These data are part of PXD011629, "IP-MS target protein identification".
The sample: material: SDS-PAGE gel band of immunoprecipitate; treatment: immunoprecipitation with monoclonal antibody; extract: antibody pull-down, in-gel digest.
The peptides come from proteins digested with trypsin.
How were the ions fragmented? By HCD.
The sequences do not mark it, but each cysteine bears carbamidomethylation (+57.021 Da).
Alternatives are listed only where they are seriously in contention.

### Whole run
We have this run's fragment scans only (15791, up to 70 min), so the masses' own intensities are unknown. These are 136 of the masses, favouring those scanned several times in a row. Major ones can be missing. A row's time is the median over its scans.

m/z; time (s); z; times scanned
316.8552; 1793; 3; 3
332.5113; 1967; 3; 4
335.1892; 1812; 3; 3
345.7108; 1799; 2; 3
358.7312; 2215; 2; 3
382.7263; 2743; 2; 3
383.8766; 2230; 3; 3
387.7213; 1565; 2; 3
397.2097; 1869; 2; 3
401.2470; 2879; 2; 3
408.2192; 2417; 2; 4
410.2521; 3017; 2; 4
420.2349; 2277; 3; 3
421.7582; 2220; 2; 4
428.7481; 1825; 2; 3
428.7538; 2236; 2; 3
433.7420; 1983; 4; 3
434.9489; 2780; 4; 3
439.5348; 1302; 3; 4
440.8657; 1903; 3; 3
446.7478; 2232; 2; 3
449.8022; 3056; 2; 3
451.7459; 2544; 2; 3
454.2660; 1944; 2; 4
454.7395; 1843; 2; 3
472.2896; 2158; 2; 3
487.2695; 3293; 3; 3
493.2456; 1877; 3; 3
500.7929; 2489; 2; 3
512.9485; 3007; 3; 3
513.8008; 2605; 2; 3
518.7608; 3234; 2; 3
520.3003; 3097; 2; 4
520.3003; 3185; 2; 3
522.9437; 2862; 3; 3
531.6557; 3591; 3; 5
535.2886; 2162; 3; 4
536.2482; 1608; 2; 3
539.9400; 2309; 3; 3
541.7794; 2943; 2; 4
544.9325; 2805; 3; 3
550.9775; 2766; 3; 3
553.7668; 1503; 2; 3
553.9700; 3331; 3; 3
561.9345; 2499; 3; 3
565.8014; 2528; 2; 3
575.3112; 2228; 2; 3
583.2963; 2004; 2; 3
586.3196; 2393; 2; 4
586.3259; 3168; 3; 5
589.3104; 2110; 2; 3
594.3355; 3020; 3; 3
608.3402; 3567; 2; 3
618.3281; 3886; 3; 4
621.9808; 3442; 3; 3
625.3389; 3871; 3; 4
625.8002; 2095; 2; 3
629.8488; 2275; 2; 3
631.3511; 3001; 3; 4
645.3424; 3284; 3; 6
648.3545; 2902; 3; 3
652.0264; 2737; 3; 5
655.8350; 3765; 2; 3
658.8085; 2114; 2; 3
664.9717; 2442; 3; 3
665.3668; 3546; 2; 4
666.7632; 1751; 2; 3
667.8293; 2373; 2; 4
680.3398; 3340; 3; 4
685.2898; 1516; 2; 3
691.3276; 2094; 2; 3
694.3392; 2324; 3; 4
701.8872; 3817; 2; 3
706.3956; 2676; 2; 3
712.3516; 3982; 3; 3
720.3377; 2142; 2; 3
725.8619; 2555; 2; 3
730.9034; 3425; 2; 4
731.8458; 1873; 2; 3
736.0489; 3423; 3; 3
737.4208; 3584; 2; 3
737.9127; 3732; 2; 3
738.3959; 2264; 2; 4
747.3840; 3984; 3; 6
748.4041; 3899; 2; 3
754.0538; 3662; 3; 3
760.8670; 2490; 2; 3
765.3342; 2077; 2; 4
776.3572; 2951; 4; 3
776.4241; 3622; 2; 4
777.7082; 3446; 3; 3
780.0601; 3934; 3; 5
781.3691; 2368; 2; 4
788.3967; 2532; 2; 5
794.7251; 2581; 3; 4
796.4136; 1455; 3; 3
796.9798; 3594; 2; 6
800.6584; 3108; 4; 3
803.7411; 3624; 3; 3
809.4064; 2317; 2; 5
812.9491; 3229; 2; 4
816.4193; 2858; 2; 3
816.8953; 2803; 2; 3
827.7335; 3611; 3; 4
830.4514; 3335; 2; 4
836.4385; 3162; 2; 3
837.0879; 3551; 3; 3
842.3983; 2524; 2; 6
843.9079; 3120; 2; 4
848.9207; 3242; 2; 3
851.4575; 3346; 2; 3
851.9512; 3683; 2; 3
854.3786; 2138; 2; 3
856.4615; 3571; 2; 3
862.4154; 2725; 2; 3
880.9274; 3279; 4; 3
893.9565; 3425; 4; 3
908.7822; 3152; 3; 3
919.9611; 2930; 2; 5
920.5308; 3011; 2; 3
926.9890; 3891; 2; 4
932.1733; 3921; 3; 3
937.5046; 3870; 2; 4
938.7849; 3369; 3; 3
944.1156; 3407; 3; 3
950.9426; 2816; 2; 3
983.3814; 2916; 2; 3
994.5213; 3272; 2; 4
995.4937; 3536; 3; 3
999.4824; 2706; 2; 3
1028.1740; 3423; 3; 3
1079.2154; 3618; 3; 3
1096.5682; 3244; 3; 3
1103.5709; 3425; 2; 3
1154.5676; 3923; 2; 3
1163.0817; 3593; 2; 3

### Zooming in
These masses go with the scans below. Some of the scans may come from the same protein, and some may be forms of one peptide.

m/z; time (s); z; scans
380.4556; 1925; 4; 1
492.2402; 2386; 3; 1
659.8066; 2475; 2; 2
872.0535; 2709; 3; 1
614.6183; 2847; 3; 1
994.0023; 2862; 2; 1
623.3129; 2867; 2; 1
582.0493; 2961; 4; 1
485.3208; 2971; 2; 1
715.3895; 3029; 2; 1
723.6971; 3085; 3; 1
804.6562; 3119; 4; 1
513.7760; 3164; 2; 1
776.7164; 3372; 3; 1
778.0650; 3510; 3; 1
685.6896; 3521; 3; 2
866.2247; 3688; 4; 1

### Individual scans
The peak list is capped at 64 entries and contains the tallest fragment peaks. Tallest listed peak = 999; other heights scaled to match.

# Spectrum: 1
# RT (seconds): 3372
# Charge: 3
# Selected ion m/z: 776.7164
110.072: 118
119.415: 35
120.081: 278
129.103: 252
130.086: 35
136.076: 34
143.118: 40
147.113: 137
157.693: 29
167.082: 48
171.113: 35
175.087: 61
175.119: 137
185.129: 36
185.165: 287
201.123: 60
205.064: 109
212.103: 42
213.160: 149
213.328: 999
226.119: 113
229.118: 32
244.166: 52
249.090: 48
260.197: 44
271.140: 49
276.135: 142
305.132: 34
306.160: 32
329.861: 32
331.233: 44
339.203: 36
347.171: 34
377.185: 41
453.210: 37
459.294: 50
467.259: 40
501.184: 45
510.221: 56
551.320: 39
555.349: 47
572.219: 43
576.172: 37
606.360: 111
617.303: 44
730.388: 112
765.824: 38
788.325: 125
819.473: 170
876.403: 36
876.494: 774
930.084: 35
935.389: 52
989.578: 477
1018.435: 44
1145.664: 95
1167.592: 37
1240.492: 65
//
Candidates:
  IVDDCGGAFTM[Oxidation]GVIGGGVFQAIK	99%
Annotated peaks:
876.494,y9
989.578,y10
185.165,a2
120.081,F immonium
129.103,y1-H2O
819.473,y8
213.160,b2
276.135,internal-FQ
147.113,y1
788.325,b8
606.360,y5
205.064,internal-M[Oxidation]G
1145.664,y12
1240.492,b12
935.389,b9
459.294,y4
271.140,internal-GGGV
249.090,internal-TM[Oxidation]
260.197,y2
1018.435,b10-H2O
331.233,y3
377.185,internal-GAFT
143.118,internal-IG-CO
185.129,internal-AI
130.086,y1-NH3
171.113,internal-IG
347.171,internal-FQA

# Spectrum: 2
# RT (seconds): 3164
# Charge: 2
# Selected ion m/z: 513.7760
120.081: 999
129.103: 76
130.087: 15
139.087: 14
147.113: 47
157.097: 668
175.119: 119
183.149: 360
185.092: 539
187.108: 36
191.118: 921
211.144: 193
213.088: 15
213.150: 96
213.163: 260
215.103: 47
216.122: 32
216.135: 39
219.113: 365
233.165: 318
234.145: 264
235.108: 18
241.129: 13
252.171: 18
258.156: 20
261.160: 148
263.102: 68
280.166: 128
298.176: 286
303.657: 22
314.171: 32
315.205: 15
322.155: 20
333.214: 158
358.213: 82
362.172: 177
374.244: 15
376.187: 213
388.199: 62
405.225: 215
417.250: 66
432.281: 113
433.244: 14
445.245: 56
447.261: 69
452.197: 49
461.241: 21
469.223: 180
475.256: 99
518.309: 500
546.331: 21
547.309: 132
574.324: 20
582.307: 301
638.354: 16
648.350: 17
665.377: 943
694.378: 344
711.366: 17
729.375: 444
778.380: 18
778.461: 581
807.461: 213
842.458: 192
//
Candidates:
  SPLFIFM[Oxidation]R	99%
Annotated peaks:
120.081,F immonium
665.377,y5-CH4SO
157.097,a2
778.461,y6-CH4SO
185.092,b2
518.309,y4-CH4SO
729.375,y5
582.307,y4
298.176,b3
405.225,y3-CH4SO
842.458,y6
469.223,y3
280.166,b3-H2O
175.119,y1
358.213,internal-PLF
417.250,a4
445.245,b4
452.197,y3-NH3
258.156,y2-CH4SO
322.155,y2
374.244,internal-LFI
Probably mixed in: AFLFDVVSK [z=2] - y1 147.113, b2 219.113, y2 234.145, y3 333.214, y4 432.281, y5 547.309, y6 694.378, y7 807.461

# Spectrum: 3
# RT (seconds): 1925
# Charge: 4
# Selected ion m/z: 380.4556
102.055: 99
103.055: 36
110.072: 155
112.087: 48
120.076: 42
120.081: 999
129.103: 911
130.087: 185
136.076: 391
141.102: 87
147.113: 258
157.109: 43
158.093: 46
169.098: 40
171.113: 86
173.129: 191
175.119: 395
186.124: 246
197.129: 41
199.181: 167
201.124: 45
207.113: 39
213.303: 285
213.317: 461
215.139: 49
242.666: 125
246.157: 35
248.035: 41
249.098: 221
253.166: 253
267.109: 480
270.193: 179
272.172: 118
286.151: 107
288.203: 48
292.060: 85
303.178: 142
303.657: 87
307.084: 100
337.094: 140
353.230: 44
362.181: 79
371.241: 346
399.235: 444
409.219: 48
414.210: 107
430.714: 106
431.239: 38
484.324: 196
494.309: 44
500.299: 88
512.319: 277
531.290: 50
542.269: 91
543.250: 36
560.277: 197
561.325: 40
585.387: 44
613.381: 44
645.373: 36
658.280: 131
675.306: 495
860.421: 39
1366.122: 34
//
Candidates:
  LRELFGKDEQQR	99%
Annotated peaks:
120.081,F immonium
675.306,y5
399.235,b3
175.119,y1
371.241,a3
512.319,b4
253.166,b2-NH3
186.124,internal-GK
560.277,y4
484.324,a4
270.193,b2
303.178,y2
658.280,y5-NH3
414.210,y3-NH3
286.151,y2-NH3
430.714,y7++
102.055,E immonium
542.269,y4-H2O
112.087,R-NH3 immonium
158.093,y1-NH3
494.309,b4-H2O
157.109,y1-H2O
860.421,y7
431.239,y3
543.250,y4-NH3

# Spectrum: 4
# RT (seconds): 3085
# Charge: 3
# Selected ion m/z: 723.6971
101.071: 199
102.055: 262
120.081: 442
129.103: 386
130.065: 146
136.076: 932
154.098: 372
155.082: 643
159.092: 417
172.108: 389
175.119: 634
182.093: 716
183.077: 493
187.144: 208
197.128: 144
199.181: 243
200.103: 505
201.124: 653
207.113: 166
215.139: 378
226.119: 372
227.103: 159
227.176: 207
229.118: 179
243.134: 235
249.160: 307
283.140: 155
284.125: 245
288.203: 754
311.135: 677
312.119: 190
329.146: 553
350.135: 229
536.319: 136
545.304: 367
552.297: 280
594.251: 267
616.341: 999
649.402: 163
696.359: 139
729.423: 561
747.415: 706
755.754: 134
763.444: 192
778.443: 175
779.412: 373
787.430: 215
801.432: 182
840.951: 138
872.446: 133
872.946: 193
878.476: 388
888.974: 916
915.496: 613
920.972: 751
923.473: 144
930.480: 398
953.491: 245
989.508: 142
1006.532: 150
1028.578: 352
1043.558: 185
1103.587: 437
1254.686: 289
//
Candidates:
  QAEPADM[Oxidation]RPEIWIAQELR	99%
Annotated peaks:
616.341,y5
888.974,y15-CH4SO++
288.203,y2
920.972,y15++
182.093,b2-H2O
747.415,y12-CH4SO++
311.135,b3-H2O
175.119,y1
915.496,y7
729.423,y6
329.146,b3
200.103,b2
183.077,b2-NH3
159.092,W immonium
172.108,a2
215.139,internal-EI-CO
779.412,y12++
545.304,y4
1254.686,y10
594.251,b6-H2O
102.055,E immonium
284.125,internal-PAD
243.134,internal-EI
101.071,a1
872.946,y14++ M+1
312.119,b3-NH3
227.103,internal-EP
872.446,y14++

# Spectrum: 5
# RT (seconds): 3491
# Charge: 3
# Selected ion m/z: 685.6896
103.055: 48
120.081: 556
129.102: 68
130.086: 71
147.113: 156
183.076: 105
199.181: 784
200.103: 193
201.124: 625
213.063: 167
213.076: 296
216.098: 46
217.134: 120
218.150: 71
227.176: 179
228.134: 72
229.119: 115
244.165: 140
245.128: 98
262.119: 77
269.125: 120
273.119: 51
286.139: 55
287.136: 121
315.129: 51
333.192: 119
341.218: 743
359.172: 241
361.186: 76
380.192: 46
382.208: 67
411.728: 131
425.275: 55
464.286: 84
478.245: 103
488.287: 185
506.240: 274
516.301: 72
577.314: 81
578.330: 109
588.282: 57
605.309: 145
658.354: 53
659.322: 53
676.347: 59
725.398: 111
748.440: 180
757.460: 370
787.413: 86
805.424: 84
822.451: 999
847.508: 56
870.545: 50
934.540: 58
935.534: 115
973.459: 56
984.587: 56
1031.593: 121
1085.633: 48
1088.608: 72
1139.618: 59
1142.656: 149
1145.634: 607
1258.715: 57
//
Candidates:
  AQSLTTGQEGFIPFNFVAK	99%
Annotated peaks:
822.451,y7
201.124,y2-NH3
120.081,F immonium
506.240,internal-PFNF
359.172,internal-PFN
200.103,b2
147.113,y1
605.309,internal-PFNFV
411.728,y7++
287.136,b3
269.125,b3-H2O
935.534,y8
725.398,y6
578.330,y5
183.076,b2-NH3
464.286,y4
805.424,y7-NH3
361.186,internal-NFV
130.086,y1-NH3
218.150,y2
129.102,y1-H2O
382.208,b4-H2O
676.347,internal-PFNFVA
1139.618,y10
973.459,b10
315.129,internal-GQE

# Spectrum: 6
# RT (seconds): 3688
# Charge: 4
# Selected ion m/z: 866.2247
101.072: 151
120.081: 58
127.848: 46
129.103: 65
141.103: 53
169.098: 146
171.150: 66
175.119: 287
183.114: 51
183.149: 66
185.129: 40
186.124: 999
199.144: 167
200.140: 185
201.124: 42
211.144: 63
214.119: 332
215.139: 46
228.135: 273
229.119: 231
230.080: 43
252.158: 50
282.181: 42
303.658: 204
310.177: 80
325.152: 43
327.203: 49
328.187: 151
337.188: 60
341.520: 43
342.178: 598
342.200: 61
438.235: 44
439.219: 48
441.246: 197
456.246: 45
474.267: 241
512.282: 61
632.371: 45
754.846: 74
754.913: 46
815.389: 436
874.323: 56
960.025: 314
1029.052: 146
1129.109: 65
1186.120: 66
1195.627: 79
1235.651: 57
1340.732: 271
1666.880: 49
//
Candidates:
  NVQVVELPIVDSLHPRPPYLPLAVPEDLADR	90%
Annotated peaks:
186.124,a2
342.178,b3
815.389,y7
214.119,b2
960.025,y17++
175.119,y1
228.135,internal-VQ
1340.732,y24++
474.267,y4
229.119,internal-VE
441.246,b4
200.140,internal-VQ-CO
199.144,internal-VV
328.187,internal-VVE
101.072,Q immonium
310.177,internal-VVE-H2O
1195.627,y11
183.149,internal-LP-CO
1186.120,y21++
171.150,internal-VV-CO
211.144,internal-LP
342.200,internal-VEL
1235.651,y22++
183.114,internal-SL-H2O
327.203,internal-VQV
456.246,internal-QVVE
325.152,b3-NH3
282.181,internal-PLA
201.124,internal-SL
185.129,internal-LA

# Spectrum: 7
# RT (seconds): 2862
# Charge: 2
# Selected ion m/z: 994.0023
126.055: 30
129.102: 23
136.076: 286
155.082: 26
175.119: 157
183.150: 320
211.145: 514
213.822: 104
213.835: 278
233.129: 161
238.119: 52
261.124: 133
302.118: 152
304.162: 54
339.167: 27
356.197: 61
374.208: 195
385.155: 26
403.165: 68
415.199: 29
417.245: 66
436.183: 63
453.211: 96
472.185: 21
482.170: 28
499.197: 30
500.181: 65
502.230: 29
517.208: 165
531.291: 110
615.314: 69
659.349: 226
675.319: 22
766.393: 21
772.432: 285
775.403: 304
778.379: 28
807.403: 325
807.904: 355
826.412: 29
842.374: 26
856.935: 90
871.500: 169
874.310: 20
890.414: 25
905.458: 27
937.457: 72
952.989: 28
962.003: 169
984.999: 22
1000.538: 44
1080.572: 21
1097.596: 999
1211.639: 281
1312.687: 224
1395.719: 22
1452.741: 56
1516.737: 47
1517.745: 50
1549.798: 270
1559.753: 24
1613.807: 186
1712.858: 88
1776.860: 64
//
Candidates:
  IPYPGM[Oxidation]TNPEVIQNLER	99%
Annotated peaks:
1097.596,y9
211.145,b2
807.904,y14++ M+1
807.403,y14++
183.150,a2
775.403,y14-CH4SO++
136.076,Y immonium
772.432,y6
1211.639,y10
1549.798,y14-CH4SO
659.349,y5
1312.687,y11
374.208,b3
1613.807,y14
962.003,precursor-CH4SO++
871.500,y7
517.208,internal-PGM[Oxidation]TN
233.129,internal-PY-CO
175.119,y1
302.118,internal-PGM[Oxidation]
261.124,internal-PY
531.291,y4
1712.858,y15-CH4SO
937.457,y16++
403.165,internal-PGM[Oxidation]T
417.245,y3
1776.860,y15
356.197,b3-H2O
1452.741,y13-CH4SO
304.162,y2
1517.745,y13 M+1
1516.737,y13
1000.538,y8
415.199,internal-PYPG
826.412,b8-CH4SO
905.458,y16-CH4SO++
155.082,internal-PG
890.414,b8
1395.719,y12-CH4SO
984.999,precursor-H2O++
675.319,b6
1080.572,y9-NH3

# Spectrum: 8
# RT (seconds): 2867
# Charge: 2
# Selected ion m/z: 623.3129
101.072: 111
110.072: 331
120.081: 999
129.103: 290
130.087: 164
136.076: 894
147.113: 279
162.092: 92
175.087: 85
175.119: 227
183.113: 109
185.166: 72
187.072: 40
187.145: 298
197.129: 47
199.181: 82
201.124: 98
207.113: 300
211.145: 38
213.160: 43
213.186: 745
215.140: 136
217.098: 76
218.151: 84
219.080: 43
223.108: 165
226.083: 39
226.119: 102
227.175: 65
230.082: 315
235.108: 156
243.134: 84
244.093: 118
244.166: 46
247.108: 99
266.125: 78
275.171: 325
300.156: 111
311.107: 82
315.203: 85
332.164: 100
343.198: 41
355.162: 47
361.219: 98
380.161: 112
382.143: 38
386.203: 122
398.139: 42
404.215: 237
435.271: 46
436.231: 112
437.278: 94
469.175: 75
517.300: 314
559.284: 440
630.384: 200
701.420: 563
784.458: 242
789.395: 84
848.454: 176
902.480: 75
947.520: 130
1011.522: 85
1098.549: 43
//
Candidates:
  FSYM[Oxidation]AIIEGAK	99%
Annotated peaks:
120.081,F immonium
136.076,Y immonium
701.420,y7
275.171,y3
517.300,y5
207.113,a2
129.103,y1-H2O
147.113,y1
784.458,y8-CH4SO
404.215,y4
630.384,y6
848.454,y8
130.087,y1-NH3
235.108,b2
215.140,internal-IE-CO
947.520,y9-CH4SO
386.203,y4-H2O
380.161,b3-H2O
300.156,internal-IEG
332.164,internal-M[Oxidation]AI
201.124,y2-NH3
1011.522,y9
243.134,internal-IE
218.151,y2
199.181,internal-II-CO
311.107,internal-YM[Oxidation]
217.098,b2-H2O
469.175,internal-SYM[Oxidation]A
227.175,internal-II
1098.549,y10
219.080,internal-M[Oxidation]A
398.139,internal-SYM[Oxidation]
187.072,internal-EG
382.143,internal-YM[Oxidation]A

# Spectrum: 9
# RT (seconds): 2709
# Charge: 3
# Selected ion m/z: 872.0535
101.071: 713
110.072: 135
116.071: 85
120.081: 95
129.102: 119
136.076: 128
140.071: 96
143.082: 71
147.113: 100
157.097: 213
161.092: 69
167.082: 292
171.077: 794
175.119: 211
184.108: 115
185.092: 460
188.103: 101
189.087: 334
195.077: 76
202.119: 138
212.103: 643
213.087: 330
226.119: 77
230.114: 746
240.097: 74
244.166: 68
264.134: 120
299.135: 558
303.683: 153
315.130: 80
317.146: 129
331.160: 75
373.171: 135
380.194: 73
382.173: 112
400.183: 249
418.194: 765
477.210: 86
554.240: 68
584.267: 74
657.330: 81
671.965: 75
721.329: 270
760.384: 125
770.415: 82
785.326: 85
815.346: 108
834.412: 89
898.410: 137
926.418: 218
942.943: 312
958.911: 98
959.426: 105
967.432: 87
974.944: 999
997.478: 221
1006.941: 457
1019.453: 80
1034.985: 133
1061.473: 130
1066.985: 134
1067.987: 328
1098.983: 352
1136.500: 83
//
Candidates:
  STQTPSPPCQAFNHYLSAM[Oxidation]ASM[Oxidation]R	90%
Annotated peaks:
974.944,y17-CH4SO++
171.077,b2-H2O
418.194,b4
101.071,Q immonium
299.135,b3-H2O
1006.941,y17++
1098.983,y19++
189.087,b2
721.329,y12-H2O++
400.183,b4-H2O
997.478,y9-CH4SO
175.119,y1
898.410,y8
110.072,H immonium
1066.985,y19-CH4SO++
1061.473,y9
317.146,b3
136.076,Y immonium
120.081,F immonium
834.412,y8-CH4SO
785.326,y7
331.160,internal-TQT
584.267,b6-H2O
161.092,a2
554.240,internal-PPCQA

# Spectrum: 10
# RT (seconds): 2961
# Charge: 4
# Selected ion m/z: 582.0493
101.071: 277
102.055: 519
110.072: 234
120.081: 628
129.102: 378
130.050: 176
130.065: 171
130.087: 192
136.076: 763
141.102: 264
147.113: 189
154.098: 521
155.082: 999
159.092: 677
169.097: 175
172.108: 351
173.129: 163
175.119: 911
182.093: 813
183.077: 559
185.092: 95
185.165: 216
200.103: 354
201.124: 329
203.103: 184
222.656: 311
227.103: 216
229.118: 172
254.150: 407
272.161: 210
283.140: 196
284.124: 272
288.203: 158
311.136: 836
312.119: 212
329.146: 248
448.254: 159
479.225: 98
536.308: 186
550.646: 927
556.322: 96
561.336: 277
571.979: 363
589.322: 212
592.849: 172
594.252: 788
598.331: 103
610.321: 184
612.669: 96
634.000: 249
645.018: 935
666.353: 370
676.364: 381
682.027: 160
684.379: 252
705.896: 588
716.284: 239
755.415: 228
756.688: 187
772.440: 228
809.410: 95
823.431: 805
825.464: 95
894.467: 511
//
Against scan 4, the neutral mass is about 156.10 Da heavier. Recurring here: that scan's b2, b3 and y1. Shifted by that mass: scan 4's y5 to 772.440 (y6 here).
Candidates:
  QAEPADM[Oxidation]RPEIWIAQELRR	99%
Annotated peaks:
175.119,y1
311.136,b3-H2O
182.093,b2-H2O
594.252,b6-H2O
159.092,W immonium
705.896,y11++
183.077,b2-NH3
102.055,E immonium
666.353,y16+++
571.979,y13+++
200.103,b2
172.108,a2
222.656,y3++
101.071,a1
284.124,internal-PAD
141.102,internal-PA-CO
684.379,y5-NH3
634.000,y15+++
329.146,b3
755.415,y6-NH3
772.440,y6
227.103,internal-EP
312.119,b3-NH3
536.308,y8++
610.321,y14+++
169.097,internal-PA
592.849,y9++
479.225,b5-H2O
556.322,y4-NH3

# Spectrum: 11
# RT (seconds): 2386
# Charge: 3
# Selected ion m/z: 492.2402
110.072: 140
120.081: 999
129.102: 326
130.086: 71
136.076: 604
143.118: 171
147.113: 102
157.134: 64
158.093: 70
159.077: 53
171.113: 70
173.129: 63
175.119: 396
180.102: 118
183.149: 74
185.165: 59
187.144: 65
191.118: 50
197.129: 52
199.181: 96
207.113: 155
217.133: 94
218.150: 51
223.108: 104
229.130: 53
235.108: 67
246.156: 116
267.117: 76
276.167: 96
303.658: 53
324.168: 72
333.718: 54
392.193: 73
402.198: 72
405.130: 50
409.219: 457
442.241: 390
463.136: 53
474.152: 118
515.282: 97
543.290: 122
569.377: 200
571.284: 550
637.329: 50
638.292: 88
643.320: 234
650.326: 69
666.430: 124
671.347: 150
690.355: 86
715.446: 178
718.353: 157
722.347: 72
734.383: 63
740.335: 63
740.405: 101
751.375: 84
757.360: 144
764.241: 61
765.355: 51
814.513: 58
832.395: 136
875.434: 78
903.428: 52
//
Candidates:
  RIGDEFNAYYAR	99%
Annotated peaks:
120.081,F immonium
136.076,Y immonium
571.284,b5
409.219,y3
175.119,y1
442.241,b4
643.320,y5
143.118,internal-IG-CO
718.353,b6
207.113,internal-AY-CO
757.360,y6
832.395,b7
543.290,a5
246.156,y2
690.355,a6
875.434,a8
392.193,y3-NH3
158.093,y1-NH3
171.113,internal-IG
235.108,internal-AY
740.335,y6-NH3
229.130,y2-NH3
903.428,b8

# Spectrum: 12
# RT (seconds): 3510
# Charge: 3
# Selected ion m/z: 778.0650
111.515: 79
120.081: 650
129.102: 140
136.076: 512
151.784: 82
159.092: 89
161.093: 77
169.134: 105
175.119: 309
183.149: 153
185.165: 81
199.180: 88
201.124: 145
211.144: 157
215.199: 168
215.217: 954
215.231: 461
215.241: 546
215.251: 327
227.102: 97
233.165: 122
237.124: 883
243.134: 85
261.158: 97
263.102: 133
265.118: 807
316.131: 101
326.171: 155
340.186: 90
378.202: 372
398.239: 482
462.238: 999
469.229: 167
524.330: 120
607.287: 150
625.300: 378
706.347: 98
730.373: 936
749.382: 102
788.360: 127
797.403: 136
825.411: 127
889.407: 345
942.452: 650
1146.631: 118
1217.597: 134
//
Candidates:
  TYLVSGQPLEEIITYYPAM[Oxidation]K	90%
Annotated peaks:
462.238,y4
237.124,a2
265.118,b2
136.076,Y immonium
398.239,y4-CH4SO
625.300,y5
378.202,b3
889.407,y7
469.229,internal-PLEE
129.102,y1-H2O
1217.597,b11
788.360,y6
825.411,y7-CH4SO
749.382,b7
316.131,internal-PAM[Oxidation]
340.186,internal-PLE

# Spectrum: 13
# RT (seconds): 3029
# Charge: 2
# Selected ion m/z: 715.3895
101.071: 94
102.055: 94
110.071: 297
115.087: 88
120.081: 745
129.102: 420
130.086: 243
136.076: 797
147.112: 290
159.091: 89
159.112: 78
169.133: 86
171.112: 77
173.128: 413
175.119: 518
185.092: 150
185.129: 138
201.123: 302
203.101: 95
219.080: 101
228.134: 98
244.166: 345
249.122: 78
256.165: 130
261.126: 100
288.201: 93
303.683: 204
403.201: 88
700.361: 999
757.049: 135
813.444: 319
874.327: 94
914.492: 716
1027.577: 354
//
Candidates:
  LAAM[Oxidation]LTLPEDLAR	99%
Annotated peaks:
700.361,y6
914.492,y8
175.119,y1
1027.577,y9
813.444,y7
185.129,b2
256.165,b3
102.055,E immonium
403.201,b4

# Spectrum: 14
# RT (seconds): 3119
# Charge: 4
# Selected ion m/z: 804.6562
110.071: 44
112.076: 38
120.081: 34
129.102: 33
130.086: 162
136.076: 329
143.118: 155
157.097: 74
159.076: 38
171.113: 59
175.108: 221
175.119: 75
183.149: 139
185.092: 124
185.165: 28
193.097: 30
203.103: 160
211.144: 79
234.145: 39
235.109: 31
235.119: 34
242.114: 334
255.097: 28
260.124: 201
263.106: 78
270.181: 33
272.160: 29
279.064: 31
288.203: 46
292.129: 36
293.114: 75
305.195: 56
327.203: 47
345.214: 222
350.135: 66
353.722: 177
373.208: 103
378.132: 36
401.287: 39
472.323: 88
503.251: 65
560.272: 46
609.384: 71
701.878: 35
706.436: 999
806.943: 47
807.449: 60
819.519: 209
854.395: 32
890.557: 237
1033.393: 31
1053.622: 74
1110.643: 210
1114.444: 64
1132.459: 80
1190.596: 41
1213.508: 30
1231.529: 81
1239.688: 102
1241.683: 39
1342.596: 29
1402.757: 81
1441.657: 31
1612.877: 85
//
Candidates:
  TTGIVM[Oxidation]DSGDGVSHTVPIYEGYTLPHAILR	90%
Annotated peaks:
706.436,y6
242.114,b3-H2O
136.076,Y immonium
345.214,a4
175.108,a2
819.519,y7
260.124,b3
353.722,y6++
203.103,b2
143.118,internal-GI-CO
183.149,internal-PI-CO
185.092,b2-H2O
373.208,b4
472.323,y4
211.144,internal-PI
175.119,y1
293.114,internal-YE
157.097,internal-GV
609.384,y5
350.135,internal-YEG
503.251,internal-PIYE
171.113,internal-GI
305.195,y5++
560.272,internal-PIYEG
288.203,y2
110.071,H immonium
401.287,y3
159.076,internal-TG
235.119,internal-PH
270.181,internal-GIV
129.102,internal-GV-CO
272.160,internal-TGI

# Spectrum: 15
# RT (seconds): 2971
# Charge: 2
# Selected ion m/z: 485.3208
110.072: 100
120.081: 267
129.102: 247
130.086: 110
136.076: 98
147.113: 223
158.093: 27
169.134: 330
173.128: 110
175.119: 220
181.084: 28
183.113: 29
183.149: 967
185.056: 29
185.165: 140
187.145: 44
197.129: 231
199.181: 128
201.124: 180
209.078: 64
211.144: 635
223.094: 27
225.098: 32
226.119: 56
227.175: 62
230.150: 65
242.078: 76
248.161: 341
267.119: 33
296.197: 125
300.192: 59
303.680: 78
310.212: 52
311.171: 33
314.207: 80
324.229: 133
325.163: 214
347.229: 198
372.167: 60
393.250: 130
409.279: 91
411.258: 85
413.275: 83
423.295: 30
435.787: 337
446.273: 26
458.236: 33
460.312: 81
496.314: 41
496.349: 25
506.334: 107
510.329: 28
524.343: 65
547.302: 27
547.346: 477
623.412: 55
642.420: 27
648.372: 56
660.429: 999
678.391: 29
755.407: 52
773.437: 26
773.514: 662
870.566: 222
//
Candidates:
  VPLISIVTK	99%
Annotated peaks:
660.429,y6
183.149,internal-PL-CO
773.514,y7
211.144,internal-PL
547.346,y5
248.161,y2
435.787,y8++
169.134,a2
129.102,y1-H2O
197.129,b2
147.113,y1
870.566,y8
347.229,y3
201.124,internal-IS
324.229,internal-PLI
199.181,internal-LI-CO
296.197,internal-LIS-H2O
173.128,internal-IS-CO
130.086,y1-NH3
411.258,internal-PLIS
413.275,internal-ISIV
460.312,y4
314.207,internal-LIS
230.150,y2-H2O
524.343,internal-PLISI
227.175,internal-LI
300.192,internal-SIV
623.412,b6
310.212,b3
423.295,b4
183.113,internal-IS-H2O
510.329,b5
642.420,y6-H2O

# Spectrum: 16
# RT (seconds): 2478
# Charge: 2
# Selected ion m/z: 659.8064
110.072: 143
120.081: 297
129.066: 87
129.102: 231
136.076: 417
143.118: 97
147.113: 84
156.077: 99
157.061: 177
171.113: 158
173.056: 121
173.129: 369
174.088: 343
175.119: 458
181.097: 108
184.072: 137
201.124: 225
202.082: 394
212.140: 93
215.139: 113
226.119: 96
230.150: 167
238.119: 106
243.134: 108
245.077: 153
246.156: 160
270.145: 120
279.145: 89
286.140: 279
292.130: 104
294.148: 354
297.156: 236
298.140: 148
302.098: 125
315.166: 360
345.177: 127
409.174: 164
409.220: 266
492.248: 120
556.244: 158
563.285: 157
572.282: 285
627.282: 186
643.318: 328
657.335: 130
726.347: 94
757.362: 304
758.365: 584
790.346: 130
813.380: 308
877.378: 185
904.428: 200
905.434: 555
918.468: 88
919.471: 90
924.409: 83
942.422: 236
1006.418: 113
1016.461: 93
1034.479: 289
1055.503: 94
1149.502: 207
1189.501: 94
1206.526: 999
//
Against scan 11, the neutral mass is about 156.10 Da lighter. The peaks in common include that scan's y1, y2, y3, y5 and y6. Shifted by that mass: that scan's b4 to 286.140 (b3 here).
Candidates:
  IGDEFNAYYAR	99%
Annotated peaks:
175.119,y1
136.076,Y immonium
643.318,y5
757.362,y6
120.081,F immonium
572.282,y4
286.140,b3
409.220,y3
904.428,y7
246.156,y2
171.113,b2
302.098,internal-GDE
143.118,a2

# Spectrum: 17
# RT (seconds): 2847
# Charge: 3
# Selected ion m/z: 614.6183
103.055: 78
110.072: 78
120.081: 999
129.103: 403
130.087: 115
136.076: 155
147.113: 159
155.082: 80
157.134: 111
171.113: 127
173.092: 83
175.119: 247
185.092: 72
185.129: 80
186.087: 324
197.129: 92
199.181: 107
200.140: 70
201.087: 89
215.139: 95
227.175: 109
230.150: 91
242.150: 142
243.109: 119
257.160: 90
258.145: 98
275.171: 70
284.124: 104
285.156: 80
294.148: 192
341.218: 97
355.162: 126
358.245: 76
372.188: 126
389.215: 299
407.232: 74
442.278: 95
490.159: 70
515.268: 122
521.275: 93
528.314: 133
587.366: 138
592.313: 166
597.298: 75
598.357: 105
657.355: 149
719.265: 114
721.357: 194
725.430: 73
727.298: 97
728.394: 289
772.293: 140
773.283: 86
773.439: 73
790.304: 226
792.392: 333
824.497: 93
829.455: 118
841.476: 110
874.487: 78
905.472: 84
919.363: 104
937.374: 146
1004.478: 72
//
Candidates:
  QGSM[Oxidation]SPDAFLAEANLM[Oxidation]K	99%
Annotated peaks:
120.081,F immonium
129.103,y1-H2O
792.392,y7
186.087,b2
728.394,y7-CH4SO
790.304,b8
721.357,y6
294.148,y2
592.313,y5
147.113,y1
657.355,y6-CH4SO
937.374,b9
772.293,b8-H2O
528.314,y5-CH4SO
130.087,y1-NH3
719.265,b7
157.134,internal-LA-CO
841.476,y8-CH4SO
284.124,internal-PDA
919.363,b9-H2O
521.275,y4
230.150,y2-CH4SO
201.087,internal-AE
773.283,b8-NH3
905.472,y8
173.092,internal-AE-CO
185.129,internal-LA
407.232,y3
185.092,internal-SP
490.159,b5-NH3

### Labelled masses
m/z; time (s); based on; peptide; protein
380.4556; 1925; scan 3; LRELFGKDEQQR; TIMMDC1
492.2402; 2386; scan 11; RIGDEFNAYYAR; BCL2L11
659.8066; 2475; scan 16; IGDEFNAYYAR; BCL2L11
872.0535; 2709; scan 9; STQTPSPPCQAFNHYLSAM[Oxidation]ASM[Oxidation]R; BCL2L11
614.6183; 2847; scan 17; QGSM[Oxidation]SPDAFLAEANLM[Oxidation]K; LCK
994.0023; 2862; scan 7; IPYPGM[Oxidation]TNPEVIQNLER; LCK
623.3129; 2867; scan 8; FSYM[Oxidation]AIIEGAK; PTPN2
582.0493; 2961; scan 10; QAEPADM[Oxidation]RPEIWIAQELRR; BCL2L11
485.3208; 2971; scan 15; VPLISIVTK; CYP2U1
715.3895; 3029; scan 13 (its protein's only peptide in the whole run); LAAM[Oxidation]LTLPEDLAR; PDP2 (rests on one peptide)
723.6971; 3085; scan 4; QAEPADM[Oxidation]RPEIWIAQELR; BCL2L11
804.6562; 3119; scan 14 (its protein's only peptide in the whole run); TTGIVM[Oxidation]DSGDGVSHTVPIYEGYTLPHAILR; ACT1 (rests on one peptide)
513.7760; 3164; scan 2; SPLFIFM[Oxidation]R; BCL2L11
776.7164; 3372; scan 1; IVDDCGGAFTM[Oxidation]GVIGGGVFQAIK; TIMM17B
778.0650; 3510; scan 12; TYLVSGQPLEEIITYYPAM[Oxidation]K; PTGES2
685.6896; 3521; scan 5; AQSLTTGQEGFIPFNFVAK; LCK
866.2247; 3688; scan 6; NVQVVELPIVDSLHPRPPYLPLAVPEDLADR; FUT8

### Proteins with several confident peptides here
- Scans 2, 4, 9, 10, 11 and 16: 6 peptides of Bcl-2-like protein 11 (BCL2L11, O43521, Homo sapiens). These scans cover residues 77-84 and 113-165 of its 198 residues.
- Scans 5, 7 and 17: 3 peptides of Tyrosine-protein kinase Lck (LCK, P06239, Homo sapiens). These scans cover residues 100-118, 277-293 and 439-455 of its 509 residues.